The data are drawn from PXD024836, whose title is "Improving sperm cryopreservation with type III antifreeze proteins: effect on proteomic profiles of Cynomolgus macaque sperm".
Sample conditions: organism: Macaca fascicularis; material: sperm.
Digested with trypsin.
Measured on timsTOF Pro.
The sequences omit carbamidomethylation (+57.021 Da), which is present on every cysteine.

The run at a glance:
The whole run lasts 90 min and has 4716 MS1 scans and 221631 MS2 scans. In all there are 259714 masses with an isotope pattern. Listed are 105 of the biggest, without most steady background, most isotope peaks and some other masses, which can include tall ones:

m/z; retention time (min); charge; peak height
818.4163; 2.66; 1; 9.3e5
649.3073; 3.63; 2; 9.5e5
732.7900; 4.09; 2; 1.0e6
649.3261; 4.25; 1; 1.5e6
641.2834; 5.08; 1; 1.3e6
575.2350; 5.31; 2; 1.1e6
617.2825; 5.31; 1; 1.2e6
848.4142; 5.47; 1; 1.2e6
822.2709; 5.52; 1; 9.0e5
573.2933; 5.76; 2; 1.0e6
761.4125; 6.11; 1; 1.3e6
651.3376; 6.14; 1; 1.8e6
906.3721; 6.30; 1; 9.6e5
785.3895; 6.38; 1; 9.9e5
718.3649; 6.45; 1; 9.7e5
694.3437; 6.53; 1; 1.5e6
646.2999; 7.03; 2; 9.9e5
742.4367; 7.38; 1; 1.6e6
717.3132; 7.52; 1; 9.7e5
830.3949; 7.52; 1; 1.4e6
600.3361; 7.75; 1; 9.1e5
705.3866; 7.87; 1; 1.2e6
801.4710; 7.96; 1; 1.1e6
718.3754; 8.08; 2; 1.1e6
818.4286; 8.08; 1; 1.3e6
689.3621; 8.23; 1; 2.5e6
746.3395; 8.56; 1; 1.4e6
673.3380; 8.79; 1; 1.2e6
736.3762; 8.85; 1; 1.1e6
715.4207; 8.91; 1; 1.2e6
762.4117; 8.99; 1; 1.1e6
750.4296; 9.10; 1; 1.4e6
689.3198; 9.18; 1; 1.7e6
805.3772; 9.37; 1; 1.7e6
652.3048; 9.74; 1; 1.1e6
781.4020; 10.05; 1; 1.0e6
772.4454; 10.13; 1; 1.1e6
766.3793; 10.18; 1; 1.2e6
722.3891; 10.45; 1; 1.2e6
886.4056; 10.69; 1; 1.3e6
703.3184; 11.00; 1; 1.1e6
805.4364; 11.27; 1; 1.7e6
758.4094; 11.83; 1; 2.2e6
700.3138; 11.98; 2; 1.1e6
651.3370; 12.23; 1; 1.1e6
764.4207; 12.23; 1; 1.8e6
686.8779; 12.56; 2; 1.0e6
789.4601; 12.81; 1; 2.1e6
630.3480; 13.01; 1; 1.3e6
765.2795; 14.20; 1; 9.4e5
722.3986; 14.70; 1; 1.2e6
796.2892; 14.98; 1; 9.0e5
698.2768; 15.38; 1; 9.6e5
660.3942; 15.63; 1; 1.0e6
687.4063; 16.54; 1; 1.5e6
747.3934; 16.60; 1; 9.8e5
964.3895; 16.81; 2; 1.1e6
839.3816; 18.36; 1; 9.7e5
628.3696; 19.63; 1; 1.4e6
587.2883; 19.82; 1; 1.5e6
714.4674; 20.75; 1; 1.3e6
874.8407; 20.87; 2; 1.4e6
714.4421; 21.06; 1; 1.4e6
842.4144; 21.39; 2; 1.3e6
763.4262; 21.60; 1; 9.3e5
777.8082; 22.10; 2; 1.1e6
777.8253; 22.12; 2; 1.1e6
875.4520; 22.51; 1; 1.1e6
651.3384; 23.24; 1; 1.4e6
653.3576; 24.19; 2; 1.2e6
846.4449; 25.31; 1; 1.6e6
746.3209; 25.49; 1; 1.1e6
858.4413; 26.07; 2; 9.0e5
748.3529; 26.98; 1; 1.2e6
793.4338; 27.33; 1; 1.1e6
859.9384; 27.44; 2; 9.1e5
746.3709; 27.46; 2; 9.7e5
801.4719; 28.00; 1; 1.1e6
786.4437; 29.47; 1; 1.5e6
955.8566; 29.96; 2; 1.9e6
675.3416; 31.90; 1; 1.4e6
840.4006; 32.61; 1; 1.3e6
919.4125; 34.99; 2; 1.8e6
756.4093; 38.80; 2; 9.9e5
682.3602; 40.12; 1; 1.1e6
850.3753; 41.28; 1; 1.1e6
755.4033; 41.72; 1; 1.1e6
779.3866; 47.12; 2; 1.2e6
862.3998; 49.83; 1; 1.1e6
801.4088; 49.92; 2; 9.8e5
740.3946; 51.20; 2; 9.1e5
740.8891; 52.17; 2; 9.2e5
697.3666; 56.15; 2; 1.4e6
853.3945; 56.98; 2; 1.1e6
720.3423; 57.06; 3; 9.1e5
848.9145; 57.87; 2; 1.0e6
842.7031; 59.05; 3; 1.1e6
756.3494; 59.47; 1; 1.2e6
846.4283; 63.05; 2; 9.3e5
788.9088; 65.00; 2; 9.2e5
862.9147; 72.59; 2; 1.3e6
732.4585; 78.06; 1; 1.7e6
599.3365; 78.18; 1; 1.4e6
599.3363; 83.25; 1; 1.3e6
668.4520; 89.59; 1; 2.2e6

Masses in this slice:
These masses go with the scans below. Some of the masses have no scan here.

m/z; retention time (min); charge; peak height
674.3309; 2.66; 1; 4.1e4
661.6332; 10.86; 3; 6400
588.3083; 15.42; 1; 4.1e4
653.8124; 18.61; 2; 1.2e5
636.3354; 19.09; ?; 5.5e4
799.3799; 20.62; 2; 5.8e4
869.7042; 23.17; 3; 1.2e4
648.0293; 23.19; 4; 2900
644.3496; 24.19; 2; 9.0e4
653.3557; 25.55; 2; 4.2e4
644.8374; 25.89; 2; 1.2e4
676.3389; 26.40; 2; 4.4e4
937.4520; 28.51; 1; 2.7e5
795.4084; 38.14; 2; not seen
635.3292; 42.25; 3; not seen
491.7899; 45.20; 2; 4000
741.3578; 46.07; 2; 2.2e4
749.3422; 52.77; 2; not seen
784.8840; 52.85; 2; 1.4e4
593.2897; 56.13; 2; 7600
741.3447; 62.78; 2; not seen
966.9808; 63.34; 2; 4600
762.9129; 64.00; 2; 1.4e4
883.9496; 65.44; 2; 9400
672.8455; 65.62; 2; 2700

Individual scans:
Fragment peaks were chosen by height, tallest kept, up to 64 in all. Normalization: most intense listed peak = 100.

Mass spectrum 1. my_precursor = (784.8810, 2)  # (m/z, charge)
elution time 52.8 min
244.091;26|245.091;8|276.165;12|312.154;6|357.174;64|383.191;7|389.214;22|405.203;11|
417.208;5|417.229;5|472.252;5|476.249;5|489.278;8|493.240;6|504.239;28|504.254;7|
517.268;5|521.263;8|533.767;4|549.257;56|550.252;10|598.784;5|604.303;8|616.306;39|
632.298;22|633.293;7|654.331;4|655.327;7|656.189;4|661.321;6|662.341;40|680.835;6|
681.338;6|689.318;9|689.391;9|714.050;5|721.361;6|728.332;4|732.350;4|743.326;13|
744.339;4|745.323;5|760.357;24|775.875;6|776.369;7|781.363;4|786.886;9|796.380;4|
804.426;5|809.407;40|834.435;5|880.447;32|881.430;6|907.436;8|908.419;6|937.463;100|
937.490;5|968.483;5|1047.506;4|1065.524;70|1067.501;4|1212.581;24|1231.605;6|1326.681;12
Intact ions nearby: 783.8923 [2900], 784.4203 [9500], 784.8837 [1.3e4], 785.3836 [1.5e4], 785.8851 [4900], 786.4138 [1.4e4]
Best candidate: DQLFQGAFLGSETR 99%
Ions assigned:
  937.463 y9
  1065.524 y10
  357.174 b3
  549.257 y5
  809.407 y7
  662.341 y6
  880.447 y8
  504.239 b4
  244.091 b2
  1212.581 y11
  760.357 b7
  389.214 internal QLF
  632.298 b5
  743.326 b7-NH3
  276.165 y2
  405.203 y3
  689.318 b6
  604.303 a5
  776.369 prec-NH3++
  661.321 a6
  775.875 prec-H2O++
  476.249 a4
  517.268 internal QLFQ
  1047.506 y10-H2O
  654.331 y12-H2O++

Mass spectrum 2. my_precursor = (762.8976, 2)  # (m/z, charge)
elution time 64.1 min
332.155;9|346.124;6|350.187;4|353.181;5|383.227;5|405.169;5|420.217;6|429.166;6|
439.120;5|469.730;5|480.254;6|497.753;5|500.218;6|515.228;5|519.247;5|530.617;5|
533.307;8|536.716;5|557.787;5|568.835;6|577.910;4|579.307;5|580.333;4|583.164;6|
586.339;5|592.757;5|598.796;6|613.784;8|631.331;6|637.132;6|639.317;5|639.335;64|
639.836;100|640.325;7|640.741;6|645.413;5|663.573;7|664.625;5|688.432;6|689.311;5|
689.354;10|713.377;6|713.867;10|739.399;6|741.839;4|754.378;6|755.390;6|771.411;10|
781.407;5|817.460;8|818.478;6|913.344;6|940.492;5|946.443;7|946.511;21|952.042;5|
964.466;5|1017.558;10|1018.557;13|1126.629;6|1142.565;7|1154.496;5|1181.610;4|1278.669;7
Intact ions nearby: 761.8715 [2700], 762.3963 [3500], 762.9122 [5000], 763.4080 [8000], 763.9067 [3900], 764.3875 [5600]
Best candidate: VFPYAEESLSLLR via the M+1 peak 70%; alternatively something else 30%
Ions assigned:
  639.836 y11++ isotope
  639.335 y11++
  946.511 y8
  1018.557 y9 isotope
  1017.558 y9
  688.432 y6

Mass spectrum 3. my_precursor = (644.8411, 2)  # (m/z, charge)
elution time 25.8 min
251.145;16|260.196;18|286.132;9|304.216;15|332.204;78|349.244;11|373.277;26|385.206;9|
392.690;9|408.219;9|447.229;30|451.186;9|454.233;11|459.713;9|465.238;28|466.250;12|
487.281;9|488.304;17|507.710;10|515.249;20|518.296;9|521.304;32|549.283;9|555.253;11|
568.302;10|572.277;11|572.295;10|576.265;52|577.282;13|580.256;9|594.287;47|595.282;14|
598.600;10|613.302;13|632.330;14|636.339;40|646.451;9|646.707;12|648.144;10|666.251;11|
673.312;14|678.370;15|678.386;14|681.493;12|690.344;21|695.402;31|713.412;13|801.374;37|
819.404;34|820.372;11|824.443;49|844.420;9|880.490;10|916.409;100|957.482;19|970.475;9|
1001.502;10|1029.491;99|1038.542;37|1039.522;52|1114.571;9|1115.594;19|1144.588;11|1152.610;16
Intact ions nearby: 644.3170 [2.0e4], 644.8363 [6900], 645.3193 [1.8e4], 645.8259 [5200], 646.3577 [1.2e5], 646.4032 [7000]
Best candidate: HLVDEPQN[Ammonia-loss]LIK 60%; alternatively HLVDEPQ[Ammonia-loss]NLIK 15%; alternatively something else 25%
Positional isomers that this scan does not fully resolve.
Ions assigned (top candidate):
  916.409 b8
  1029.491 b9
  332.204 b3-H2O
  576.265 b5-H2O
  824.443 y7
  594.287 b5
  636.339 prec-NH3++
  1038.542 y9
  801.374 b7-H2O
  819.404 b7
  695.402 y6
  447.229 b4-H2O
  465.238 b4
  373.277 y3
  515.249 b9++
  260.196 y2
  251.145 b2
  678.386 y6-NH3
  1001.502 a9

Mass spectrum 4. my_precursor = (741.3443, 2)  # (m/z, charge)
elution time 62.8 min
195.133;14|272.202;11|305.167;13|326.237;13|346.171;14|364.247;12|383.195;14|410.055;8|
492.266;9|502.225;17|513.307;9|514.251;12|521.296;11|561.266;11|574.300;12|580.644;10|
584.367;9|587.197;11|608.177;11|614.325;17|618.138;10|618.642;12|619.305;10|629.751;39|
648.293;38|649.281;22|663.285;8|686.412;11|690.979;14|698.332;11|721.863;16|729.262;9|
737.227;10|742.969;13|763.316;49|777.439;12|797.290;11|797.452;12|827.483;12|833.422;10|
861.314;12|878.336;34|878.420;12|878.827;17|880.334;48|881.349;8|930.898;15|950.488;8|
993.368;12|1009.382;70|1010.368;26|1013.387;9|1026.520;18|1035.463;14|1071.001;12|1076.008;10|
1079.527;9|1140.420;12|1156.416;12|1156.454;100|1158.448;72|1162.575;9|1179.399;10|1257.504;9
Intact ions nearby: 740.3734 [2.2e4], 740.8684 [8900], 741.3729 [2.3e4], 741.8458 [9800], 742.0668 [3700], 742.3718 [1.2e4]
Best candidate: LLVFMDDMNMPR 90%
Ions assigned:
  1156.454 y9
  1009.382 y8
  763.316 y6
  648.293 y5
  878.336 y7
  326.237 b3
  861.314 y7-NH3

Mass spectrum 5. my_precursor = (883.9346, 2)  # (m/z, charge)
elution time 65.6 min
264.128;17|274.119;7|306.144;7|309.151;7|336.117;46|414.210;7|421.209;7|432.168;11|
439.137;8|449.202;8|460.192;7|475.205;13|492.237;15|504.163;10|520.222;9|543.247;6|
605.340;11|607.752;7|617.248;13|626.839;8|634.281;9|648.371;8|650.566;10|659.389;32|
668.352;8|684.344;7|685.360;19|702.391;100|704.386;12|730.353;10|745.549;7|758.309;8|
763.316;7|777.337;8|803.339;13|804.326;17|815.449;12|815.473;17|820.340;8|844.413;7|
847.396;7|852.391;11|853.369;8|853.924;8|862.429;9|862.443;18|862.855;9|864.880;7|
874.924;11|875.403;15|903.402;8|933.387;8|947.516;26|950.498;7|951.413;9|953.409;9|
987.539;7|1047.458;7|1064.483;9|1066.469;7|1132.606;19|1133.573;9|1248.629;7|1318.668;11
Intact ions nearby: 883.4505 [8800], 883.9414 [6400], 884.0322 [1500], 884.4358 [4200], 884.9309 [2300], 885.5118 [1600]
Best candidate: unknown

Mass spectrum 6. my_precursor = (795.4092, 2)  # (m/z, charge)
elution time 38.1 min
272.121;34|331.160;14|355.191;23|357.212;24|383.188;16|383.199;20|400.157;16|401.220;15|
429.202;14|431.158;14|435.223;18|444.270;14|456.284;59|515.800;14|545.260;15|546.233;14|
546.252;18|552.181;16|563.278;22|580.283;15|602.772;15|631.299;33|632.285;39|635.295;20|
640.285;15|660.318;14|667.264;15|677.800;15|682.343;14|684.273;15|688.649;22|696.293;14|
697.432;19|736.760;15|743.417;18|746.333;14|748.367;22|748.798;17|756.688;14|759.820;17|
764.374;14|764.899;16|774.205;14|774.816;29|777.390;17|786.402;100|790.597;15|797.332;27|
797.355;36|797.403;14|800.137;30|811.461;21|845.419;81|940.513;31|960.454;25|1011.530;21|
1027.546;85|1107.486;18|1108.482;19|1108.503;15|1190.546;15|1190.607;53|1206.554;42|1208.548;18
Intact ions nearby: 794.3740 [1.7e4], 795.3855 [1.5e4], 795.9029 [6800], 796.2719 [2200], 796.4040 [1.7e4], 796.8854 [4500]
Best candidate: QSALYSENQLALPR 90%
Ions assigned:
  786.402 prec-H2O++
  1027.546 y9
  456.284 y4
  1190.607 y10
  940.513 y8
  563.278 b5
  697.432 y6
  435.223 internal SALY
  546.252 b5-NH3
  383.188 b4-NH3

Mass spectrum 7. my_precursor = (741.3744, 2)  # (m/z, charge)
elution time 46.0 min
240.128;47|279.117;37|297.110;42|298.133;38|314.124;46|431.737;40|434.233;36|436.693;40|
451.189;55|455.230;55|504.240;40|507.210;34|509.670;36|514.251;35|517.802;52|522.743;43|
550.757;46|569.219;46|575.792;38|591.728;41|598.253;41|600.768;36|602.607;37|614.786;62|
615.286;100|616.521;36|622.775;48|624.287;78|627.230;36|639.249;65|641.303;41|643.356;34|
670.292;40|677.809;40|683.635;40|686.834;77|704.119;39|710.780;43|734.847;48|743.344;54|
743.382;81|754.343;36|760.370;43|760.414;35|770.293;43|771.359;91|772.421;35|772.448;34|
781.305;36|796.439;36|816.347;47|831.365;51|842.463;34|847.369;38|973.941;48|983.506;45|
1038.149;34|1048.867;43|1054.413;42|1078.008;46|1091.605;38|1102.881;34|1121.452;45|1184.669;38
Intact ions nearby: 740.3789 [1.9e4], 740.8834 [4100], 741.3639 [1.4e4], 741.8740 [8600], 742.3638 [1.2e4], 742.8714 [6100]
Best candidate: not identified

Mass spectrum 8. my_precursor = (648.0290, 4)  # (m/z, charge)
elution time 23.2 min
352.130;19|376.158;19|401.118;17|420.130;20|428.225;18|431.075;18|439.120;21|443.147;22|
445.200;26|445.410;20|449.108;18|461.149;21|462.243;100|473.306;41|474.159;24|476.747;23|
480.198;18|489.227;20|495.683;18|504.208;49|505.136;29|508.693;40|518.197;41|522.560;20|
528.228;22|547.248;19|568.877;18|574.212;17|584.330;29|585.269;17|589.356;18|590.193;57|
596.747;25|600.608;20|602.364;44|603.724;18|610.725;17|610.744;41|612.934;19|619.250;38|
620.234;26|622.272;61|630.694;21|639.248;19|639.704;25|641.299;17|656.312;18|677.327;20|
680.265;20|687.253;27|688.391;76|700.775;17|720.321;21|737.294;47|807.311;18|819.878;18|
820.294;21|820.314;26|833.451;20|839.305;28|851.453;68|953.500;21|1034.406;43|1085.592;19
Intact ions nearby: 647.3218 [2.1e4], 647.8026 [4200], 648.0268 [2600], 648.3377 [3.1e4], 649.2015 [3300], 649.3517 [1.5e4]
Best candidate: HYCEPYTT[Dehydrated]WCQETYSQTKPK 25%; alternatively HYCEPYTTWCQET[Dehydrated]YSQTKPK 5%; alternatively HYCEPYTTWCQE[Dehydrated]TYSQTKPK 5%; alternatively something else 65%
Positional isomers that this scan does not fully resolve.
Ions assigned (top candidate):
  688.391 y6
  851.453 y7
  590.193 b4
  1034.406 b8
  610.744 b9++
  473.306 y4
  508.693 b8-H2O++
  584.330 y5-NH3
  687.253 b5
  476.747 y8++
  443.147 b3-H2O
  461.149 b3
  833.451 y7-H2O
  819.878 y13++

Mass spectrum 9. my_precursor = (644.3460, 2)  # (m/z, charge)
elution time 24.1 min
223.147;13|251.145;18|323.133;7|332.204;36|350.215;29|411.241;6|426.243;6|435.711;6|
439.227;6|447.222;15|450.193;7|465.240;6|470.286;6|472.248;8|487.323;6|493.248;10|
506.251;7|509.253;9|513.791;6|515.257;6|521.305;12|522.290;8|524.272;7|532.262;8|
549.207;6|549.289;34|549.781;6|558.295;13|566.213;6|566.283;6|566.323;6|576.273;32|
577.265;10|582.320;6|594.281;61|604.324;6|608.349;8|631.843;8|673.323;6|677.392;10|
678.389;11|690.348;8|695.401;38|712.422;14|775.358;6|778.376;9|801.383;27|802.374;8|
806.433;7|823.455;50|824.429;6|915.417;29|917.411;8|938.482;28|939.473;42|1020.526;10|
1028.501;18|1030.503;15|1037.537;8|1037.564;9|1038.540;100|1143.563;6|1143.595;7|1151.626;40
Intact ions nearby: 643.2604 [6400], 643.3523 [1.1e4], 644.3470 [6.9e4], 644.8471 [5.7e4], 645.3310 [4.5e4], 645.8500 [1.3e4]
Best candidate: HLVDE[Dehydrated]PQNLIK 75%; alternatively HLVD[Dehydrated]EPQNLIK 10%; alternatively something else 15%
Positional isomers that this scan does not fully resolve.
Ions assigned (top candidate):
  823.455 y7
  695.401 y6-NH3
  332.204 b3-H2O
  576.273 b5
  350.215 b3
  915.417 b8
  938.482 y8
  801.383 b7
  1028.501 b9
  251.145 b2
  447.222 b4-H2O
  712.422 y6
  1020.526 y9-NH3
  1037.564 y9
  506.251 b9-NH3++
  806.433 y7-NH3
  487.323 y4
  566.323 internal PQNLI
  465.240 b4
  673.323 b6
  470.286 y4-NH3

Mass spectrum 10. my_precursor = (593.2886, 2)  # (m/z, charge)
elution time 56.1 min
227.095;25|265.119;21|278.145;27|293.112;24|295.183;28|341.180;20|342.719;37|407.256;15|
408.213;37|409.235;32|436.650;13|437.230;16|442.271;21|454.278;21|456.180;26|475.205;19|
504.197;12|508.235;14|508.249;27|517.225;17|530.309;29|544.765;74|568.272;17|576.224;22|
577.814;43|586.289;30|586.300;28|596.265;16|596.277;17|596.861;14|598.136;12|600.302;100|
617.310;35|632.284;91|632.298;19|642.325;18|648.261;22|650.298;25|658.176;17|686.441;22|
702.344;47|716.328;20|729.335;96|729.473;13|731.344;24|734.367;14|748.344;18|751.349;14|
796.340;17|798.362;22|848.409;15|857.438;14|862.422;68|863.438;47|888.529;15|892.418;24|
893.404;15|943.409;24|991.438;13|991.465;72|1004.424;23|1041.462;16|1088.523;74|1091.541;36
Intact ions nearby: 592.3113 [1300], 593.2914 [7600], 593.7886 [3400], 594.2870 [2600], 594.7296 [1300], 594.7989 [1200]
Best candidate: PPELYEYFK 99%
Ions assigned:
  600.302 b5
  729.335 b6
  632.284 internal PELYE
  544.765 y8++
  1088.523 y8
  991.465 y7
  862.422 y6
  586.289 y4
  731.344 y5-H2O
  892.418 b7
  568.272 y4-H2O
  437.230 b4

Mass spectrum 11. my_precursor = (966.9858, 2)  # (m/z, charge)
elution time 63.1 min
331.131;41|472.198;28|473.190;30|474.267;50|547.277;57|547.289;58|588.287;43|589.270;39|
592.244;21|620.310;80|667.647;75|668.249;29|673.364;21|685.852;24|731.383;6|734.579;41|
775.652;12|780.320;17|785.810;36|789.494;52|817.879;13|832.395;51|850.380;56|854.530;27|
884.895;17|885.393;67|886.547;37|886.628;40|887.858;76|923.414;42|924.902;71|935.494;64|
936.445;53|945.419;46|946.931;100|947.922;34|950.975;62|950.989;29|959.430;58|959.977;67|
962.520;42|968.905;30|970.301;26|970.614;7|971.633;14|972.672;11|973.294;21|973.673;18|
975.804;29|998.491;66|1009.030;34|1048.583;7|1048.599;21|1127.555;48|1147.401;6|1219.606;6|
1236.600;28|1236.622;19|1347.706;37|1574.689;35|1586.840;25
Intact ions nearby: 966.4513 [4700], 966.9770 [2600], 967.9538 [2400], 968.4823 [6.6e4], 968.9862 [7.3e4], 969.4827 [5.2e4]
Best candidate: no peptide assigned

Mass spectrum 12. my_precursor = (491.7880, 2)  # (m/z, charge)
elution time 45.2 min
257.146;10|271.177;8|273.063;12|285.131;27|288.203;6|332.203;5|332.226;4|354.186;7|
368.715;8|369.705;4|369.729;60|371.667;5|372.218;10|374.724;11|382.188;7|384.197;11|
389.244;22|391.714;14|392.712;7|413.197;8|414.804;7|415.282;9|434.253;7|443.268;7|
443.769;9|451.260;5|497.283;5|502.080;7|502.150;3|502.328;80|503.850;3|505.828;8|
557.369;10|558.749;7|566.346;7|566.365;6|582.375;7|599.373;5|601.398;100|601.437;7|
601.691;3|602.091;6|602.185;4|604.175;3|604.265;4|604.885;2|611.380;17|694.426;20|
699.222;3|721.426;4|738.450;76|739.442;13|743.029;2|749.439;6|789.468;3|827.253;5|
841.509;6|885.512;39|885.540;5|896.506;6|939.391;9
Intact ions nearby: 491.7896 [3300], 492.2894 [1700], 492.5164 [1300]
Best candidate: PFHVITLR 99%
Ions assigned:
  601.398 y5
  502.328 y4
  738.450 y6
  369.729 y6++
  285.131 internal FH
  389.244 y3
  384.197 internal FHV
  372.218 y3-NH3
  271.177 y2-NH3
  443.268 y7++
  354.186 a3
  434.253 y7-H2O++
  382.188 b3
  288.203 y2
  451.260 internal HVIT
  885.540 y7
  497.283 internal FHVI
  721.426 y6-NH3

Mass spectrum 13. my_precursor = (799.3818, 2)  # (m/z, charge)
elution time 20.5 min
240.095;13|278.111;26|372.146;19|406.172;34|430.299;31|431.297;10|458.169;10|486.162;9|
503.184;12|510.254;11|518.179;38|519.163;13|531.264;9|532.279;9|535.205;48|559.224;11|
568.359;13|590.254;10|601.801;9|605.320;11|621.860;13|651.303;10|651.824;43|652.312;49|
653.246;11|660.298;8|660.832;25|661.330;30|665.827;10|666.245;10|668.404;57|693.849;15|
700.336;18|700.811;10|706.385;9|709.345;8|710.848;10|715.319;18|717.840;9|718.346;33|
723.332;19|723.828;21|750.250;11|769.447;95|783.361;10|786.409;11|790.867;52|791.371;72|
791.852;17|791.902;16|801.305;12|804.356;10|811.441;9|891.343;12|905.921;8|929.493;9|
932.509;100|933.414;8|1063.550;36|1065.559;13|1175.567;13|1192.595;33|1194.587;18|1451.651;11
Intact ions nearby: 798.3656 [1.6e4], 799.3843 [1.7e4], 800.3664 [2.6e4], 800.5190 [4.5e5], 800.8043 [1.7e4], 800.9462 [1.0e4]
Best candidate: YNQEMYTTHGLIK 99%
Ions assigned:
  932.509 y8
  769.447 y7
  791.371 prec-NH3++ isotope
  668.404 y6
  790.867 prec-NH3++
  652.312 y11-NH3++
  535.205 b4
  651.824 y11-H2O++
  518.179 b4-NH3
  1063.550 y9
  406.172 b3
  1192.595 y10
  430.299 y4
  661.330 y11++ isotope
  278.111 b2
  660.832 y11++
  372.146 internal NQE
  1175.567 y10-NH3
  503.184 internal NQEM
  1451.651 b12
  666.245 b5
  717.840 y12++
  532.279 y9++
  709.345 y12-NH3++

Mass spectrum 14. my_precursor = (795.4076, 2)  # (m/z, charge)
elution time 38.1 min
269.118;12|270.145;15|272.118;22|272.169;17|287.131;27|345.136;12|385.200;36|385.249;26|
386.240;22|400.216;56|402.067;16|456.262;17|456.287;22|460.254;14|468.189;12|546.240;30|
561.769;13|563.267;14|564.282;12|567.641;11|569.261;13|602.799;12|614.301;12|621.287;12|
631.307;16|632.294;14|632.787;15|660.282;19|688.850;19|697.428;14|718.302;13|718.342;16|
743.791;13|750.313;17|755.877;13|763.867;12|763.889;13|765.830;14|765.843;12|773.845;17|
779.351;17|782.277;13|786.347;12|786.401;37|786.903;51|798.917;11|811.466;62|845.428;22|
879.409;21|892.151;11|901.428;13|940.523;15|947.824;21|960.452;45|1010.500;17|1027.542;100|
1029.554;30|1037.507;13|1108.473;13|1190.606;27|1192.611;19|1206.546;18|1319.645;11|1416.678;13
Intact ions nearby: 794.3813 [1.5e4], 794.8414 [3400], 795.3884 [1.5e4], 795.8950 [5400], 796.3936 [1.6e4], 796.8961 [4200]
Same precursor as scan 6 and at about the same time. Shared peaks include scan 6's b5, y4, y6, y8, y9 and y10.
Best candidate: QSALYSENQLALPR 99%
Ions assigned:
  1027.542 y9
  811.466 y7
  400.216 b4
  786.903 prec-NH3++
  786.401 prec-H2O++
  546.240 b5-NH3
  287.131 b3
  1190.606 y10
  385.249 y3
  456.287 y4
  1010.500 y9-NH3
  779.351 b7
  272.169 y2
  940.523 y8
  697.428 y6
  563.267 b5
  632.294 b6-H2O
  269.118 b3-H2O

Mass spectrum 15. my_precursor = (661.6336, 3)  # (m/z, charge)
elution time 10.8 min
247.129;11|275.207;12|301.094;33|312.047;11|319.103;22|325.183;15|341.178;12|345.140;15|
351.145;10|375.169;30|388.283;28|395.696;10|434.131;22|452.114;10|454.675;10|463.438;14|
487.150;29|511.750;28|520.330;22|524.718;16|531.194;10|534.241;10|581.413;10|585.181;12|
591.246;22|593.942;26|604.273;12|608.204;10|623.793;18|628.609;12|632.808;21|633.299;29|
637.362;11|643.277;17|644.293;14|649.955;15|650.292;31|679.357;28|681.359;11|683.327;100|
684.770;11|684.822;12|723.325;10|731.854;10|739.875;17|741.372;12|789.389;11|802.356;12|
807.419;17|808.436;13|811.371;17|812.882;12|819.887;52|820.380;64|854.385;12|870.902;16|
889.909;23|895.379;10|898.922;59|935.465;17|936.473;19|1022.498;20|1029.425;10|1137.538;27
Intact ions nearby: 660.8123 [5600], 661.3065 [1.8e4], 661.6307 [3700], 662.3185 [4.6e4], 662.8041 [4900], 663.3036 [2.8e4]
Best candidate: GEGTCITQNSQQCMLKK 99%
Ions assigned:
  683.327 y11++
  898.922 y15++
  819.887 y13++
  301.094 internal GTC-H2O
  375.169 internal TCI
  487.150 b5-H2O
  388.283 y3
  679.357 y5
  511.750 y8++
  889.909 y15-H2O++
  319.103 internal GTC
  632.808 y10++
  1022.498 y8
  936.473 y7 isotope
  623.793 y10-H2O++
  807.419 y6
  935.465 y7
  811.371 y13-NH3++
  739.875 y12++
  345.140 b4
  275.207 y2
  395.696 y6-NH3++

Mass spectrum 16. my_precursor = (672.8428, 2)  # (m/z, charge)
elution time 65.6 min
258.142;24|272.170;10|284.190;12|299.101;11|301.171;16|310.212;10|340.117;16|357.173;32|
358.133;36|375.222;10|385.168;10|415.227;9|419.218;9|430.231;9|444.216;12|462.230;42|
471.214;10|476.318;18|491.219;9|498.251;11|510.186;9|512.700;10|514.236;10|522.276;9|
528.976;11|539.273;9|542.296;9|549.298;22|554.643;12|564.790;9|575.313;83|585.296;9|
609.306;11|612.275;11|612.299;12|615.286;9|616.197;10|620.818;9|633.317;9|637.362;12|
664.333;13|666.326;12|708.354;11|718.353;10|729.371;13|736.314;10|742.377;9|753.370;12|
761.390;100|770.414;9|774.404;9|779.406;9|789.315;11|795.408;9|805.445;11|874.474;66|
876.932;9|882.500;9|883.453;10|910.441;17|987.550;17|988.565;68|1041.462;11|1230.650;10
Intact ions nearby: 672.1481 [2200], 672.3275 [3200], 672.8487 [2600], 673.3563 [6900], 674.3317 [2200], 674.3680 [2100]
Best candidate: NDQLLWLWEK 99%
Ions assigned:
  761.390 y5
  575.313 y4
  874.474 y6
  462.230 y3
  358.133 b3
  357.173 internal DQL
  258.142 y2-H2O
  549.298 y8-H2O++
  987.550 y7
  340.117 b3-H2O
  664.333 prec-NH3++
  444.216 y3-H2O
  883.453 b7
  471.214 b4
  1230.650 y9
  615.286 internal WLWE

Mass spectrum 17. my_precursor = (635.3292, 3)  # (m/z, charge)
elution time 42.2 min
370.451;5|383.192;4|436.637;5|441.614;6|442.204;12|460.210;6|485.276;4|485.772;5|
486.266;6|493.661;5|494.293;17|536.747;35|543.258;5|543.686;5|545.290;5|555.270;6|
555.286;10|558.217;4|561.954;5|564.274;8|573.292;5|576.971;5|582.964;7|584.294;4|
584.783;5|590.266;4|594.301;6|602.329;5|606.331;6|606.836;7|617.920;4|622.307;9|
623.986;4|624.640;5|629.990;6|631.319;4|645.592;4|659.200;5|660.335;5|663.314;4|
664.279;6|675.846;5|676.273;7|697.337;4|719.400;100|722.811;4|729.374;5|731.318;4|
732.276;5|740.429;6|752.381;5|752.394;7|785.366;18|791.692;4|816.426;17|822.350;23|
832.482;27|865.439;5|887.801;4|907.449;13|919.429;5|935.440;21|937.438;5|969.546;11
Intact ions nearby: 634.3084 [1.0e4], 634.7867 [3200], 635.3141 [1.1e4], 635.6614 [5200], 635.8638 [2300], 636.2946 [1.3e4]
Best candidate: SANKYEEIHLPQFSLK 99%
Ions assigned:
  719.400 y6
  536.747 b9++
  832.482 y7
  822.350 b7
  935.440 b8
  494.293 y4
  816.426 y13++
  907.449 a8
  969.546 y8
  564.274 b5
  752.394 y12++
  606.836 y10++ isotope
  486.266 internal LPQF
  606.331 y10++
  584.783 b10-NH3++
  584.294 b10-H2O++
  697.337 b12-NH3++
  485.276 y8++

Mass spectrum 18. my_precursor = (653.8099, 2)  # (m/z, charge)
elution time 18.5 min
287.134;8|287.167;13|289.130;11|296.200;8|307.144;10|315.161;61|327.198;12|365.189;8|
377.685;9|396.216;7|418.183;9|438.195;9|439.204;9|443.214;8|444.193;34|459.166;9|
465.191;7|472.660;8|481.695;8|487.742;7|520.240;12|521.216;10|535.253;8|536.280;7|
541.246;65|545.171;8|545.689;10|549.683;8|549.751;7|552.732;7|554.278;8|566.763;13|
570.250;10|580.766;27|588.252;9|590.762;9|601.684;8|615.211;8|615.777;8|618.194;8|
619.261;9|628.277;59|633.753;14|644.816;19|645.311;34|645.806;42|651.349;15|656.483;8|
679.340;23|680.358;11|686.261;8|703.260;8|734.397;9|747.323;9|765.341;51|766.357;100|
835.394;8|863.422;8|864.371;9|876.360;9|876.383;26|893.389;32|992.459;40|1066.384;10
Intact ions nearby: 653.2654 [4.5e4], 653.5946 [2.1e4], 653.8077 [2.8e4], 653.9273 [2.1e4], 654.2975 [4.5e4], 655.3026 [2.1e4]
Best candidate: SNIVQHSPHCK 99%
Ions assigned:
  541.246 y4
  315.161 b3
  628.277 y5
  765.341 y6
  992.459 y8
  444.193 y3
  893.389 y7
  679.340 b6
  651.349 a6
  287.167 a3
  327.198 internal NIV
  289.130 y2-H2O
  438.195 y7-H2O++
  876.360 y7-NH3
  747.323 y6-H2O
  365.189 internal VQH
  863.422 b8
  396.216 b4-H2O

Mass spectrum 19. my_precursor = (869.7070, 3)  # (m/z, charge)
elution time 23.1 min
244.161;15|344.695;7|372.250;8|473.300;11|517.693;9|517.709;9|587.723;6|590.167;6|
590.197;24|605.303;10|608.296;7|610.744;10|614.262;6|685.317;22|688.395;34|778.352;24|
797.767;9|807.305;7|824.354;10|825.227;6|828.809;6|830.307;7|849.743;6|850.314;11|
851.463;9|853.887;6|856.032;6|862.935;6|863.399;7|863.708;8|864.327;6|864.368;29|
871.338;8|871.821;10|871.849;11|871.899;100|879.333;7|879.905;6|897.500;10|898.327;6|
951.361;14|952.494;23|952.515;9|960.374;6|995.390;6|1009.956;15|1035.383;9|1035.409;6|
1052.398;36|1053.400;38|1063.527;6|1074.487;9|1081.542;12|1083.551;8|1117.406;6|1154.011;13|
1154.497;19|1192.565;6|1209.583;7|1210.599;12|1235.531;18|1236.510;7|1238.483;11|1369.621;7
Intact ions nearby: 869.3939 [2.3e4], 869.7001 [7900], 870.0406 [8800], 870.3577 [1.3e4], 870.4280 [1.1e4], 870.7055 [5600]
Best candidate: HYCEPYTTWCQETYSQTKPK 99%
Ions assigned:
  1053.400 b8 isotope
  1052.398 b8
  688.395 y6
  590.197 b4
  778.352 y12++
  685.317 y11++
  1235.531 y19++
  244.161 y2
  951.361 b7
  1154.011 y18++
  1081.542 y9
  850.314 b6
  1238.483 b9
  473.300 y4
  605.303 y10++
  610.744 b9-H2O++
  851.463 y7
  952.515 y8
  517.709 b8-H2O++
  372.250 y3
  863.708 prec-H2O+++
  1209.583 y10
  1369.621 y11
  344.695 y6++
  1192.565 y10-NH3
  995.390 b15-NH3++
  960.374 b14++
  1063.527 y9-H2O

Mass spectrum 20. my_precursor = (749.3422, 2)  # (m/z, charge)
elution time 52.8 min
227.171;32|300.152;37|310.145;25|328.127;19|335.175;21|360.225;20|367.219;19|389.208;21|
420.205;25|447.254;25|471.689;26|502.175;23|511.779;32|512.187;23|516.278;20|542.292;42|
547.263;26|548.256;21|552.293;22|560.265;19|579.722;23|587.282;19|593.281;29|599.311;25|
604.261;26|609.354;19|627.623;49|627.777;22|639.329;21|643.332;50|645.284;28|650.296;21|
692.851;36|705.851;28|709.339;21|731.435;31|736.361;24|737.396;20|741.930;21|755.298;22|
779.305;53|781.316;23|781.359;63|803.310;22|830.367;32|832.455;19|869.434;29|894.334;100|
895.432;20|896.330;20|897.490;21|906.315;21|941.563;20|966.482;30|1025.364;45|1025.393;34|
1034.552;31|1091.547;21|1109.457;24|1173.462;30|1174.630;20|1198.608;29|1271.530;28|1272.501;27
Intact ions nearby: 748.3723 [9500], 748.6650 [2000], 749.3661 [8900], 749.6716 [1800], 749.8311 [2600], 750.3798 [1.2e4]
Best candidate: LLVFMDDM[Oxidation]NMPR 45%; alternatively LLVFMDDMNM[Oxidation]PR 45%
Positional isomers that this scan does not fully resolve.
Ions assigned (top candidate):
  894.334 y7
  779.305 y6
  1025.393 y8
  227.171 b2
  1271.530 y10

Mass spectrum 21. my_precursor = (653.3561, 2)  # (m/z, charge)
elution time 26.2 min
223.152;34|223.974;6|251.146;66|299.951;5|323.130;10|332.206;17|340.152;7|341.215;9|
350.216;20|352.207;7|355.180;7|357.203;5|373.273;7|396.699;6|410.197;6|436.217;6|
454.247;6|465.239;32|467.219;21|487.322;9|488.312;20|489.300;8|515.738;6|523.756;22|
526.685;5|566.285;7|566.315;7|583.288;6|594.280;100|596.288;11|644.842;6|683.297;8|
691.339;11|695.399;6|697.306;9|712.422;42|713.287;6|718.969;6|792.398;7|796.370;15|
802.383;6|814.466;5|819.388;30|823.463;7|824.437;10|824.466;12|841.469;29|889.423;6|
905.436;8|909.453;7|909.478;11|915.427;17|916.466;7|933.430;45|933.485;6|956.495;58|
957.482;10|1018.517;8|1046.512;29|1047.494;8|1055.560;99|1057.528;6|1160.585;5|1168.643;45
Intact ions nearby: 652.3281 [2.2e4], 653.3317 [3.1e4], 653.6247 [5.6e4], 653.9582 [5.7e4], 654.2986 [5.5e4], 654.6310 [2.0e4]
Best candidate: HLVDEPQNLIK 99%
Ions assigned:
  594.280 b5
  1055.560 y9
  251.146 b2
  956.495 y8
  1168.643 y10
  933.430 b8
  712.422 y6
  223.152 a2
  465.239 b4
  819.388 b7
  1046.512 b9
  841.469 y7
  523.756 b9++
  467.219 b8++
  350.216 b3
  915.427 b8-H2O
  332.206 b3-H2O
  691.339 b6
  824.437 y7-NH3
  341.215 internal NLI
  487.322 y4
  905.436 a8
  1018.517 a9
  566.285 a5
  373.273 y3
  823.463 y7-H2O
  644.842 prec-NH3++
  410.197 b7++
  695.399 y6-NH3

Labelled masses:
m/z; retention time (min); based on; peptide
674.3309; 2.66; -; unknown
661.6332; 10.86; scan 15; GEGTCITQNSQQCMLKK
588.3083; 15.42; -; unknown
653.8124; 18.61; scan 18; SNIVQHSPHCK
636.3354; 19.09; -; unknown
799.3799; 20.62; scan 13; YNQEMYTTHGLIK
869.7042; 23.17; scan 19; HYCEPYTTWCQETYSQTKPK
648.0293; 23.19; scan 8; HYCEPYTT[Dehydrated]WCQETYSQTKPK (only a guess)
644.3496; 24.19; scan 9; HLVDE[Dehydrated]PQNLIK (site uncertain)
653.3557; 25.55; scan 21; HLVDEPQNLIK
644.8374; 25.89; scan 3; HLVDEPQN[Ammonia-loss]LIK (uncertain)
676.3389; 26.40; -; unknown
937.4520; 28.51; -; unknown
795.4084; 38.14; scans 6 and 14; QSALYSENQLALPR
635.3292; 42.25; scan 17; SANKYEEIHLPQFSLK
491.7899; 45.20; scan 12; PFHVITLR
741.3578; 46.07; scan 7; unknown
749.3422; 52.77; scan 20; LLVFMDDM[Oxidation]NMPR (site uncertain)
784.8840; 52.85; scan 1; DQLFQGAFLGSETR
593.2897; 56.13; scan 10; PPELYEYFK
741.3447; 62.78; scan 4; LLVFMDDMNMPR
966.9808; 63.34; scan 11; unknown
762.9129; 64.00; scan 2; VFPYAEESLSLLR via the M+1 peak (uncertain)
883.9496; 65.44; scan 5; unknown
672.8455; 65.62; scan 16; NDQLLWLWEK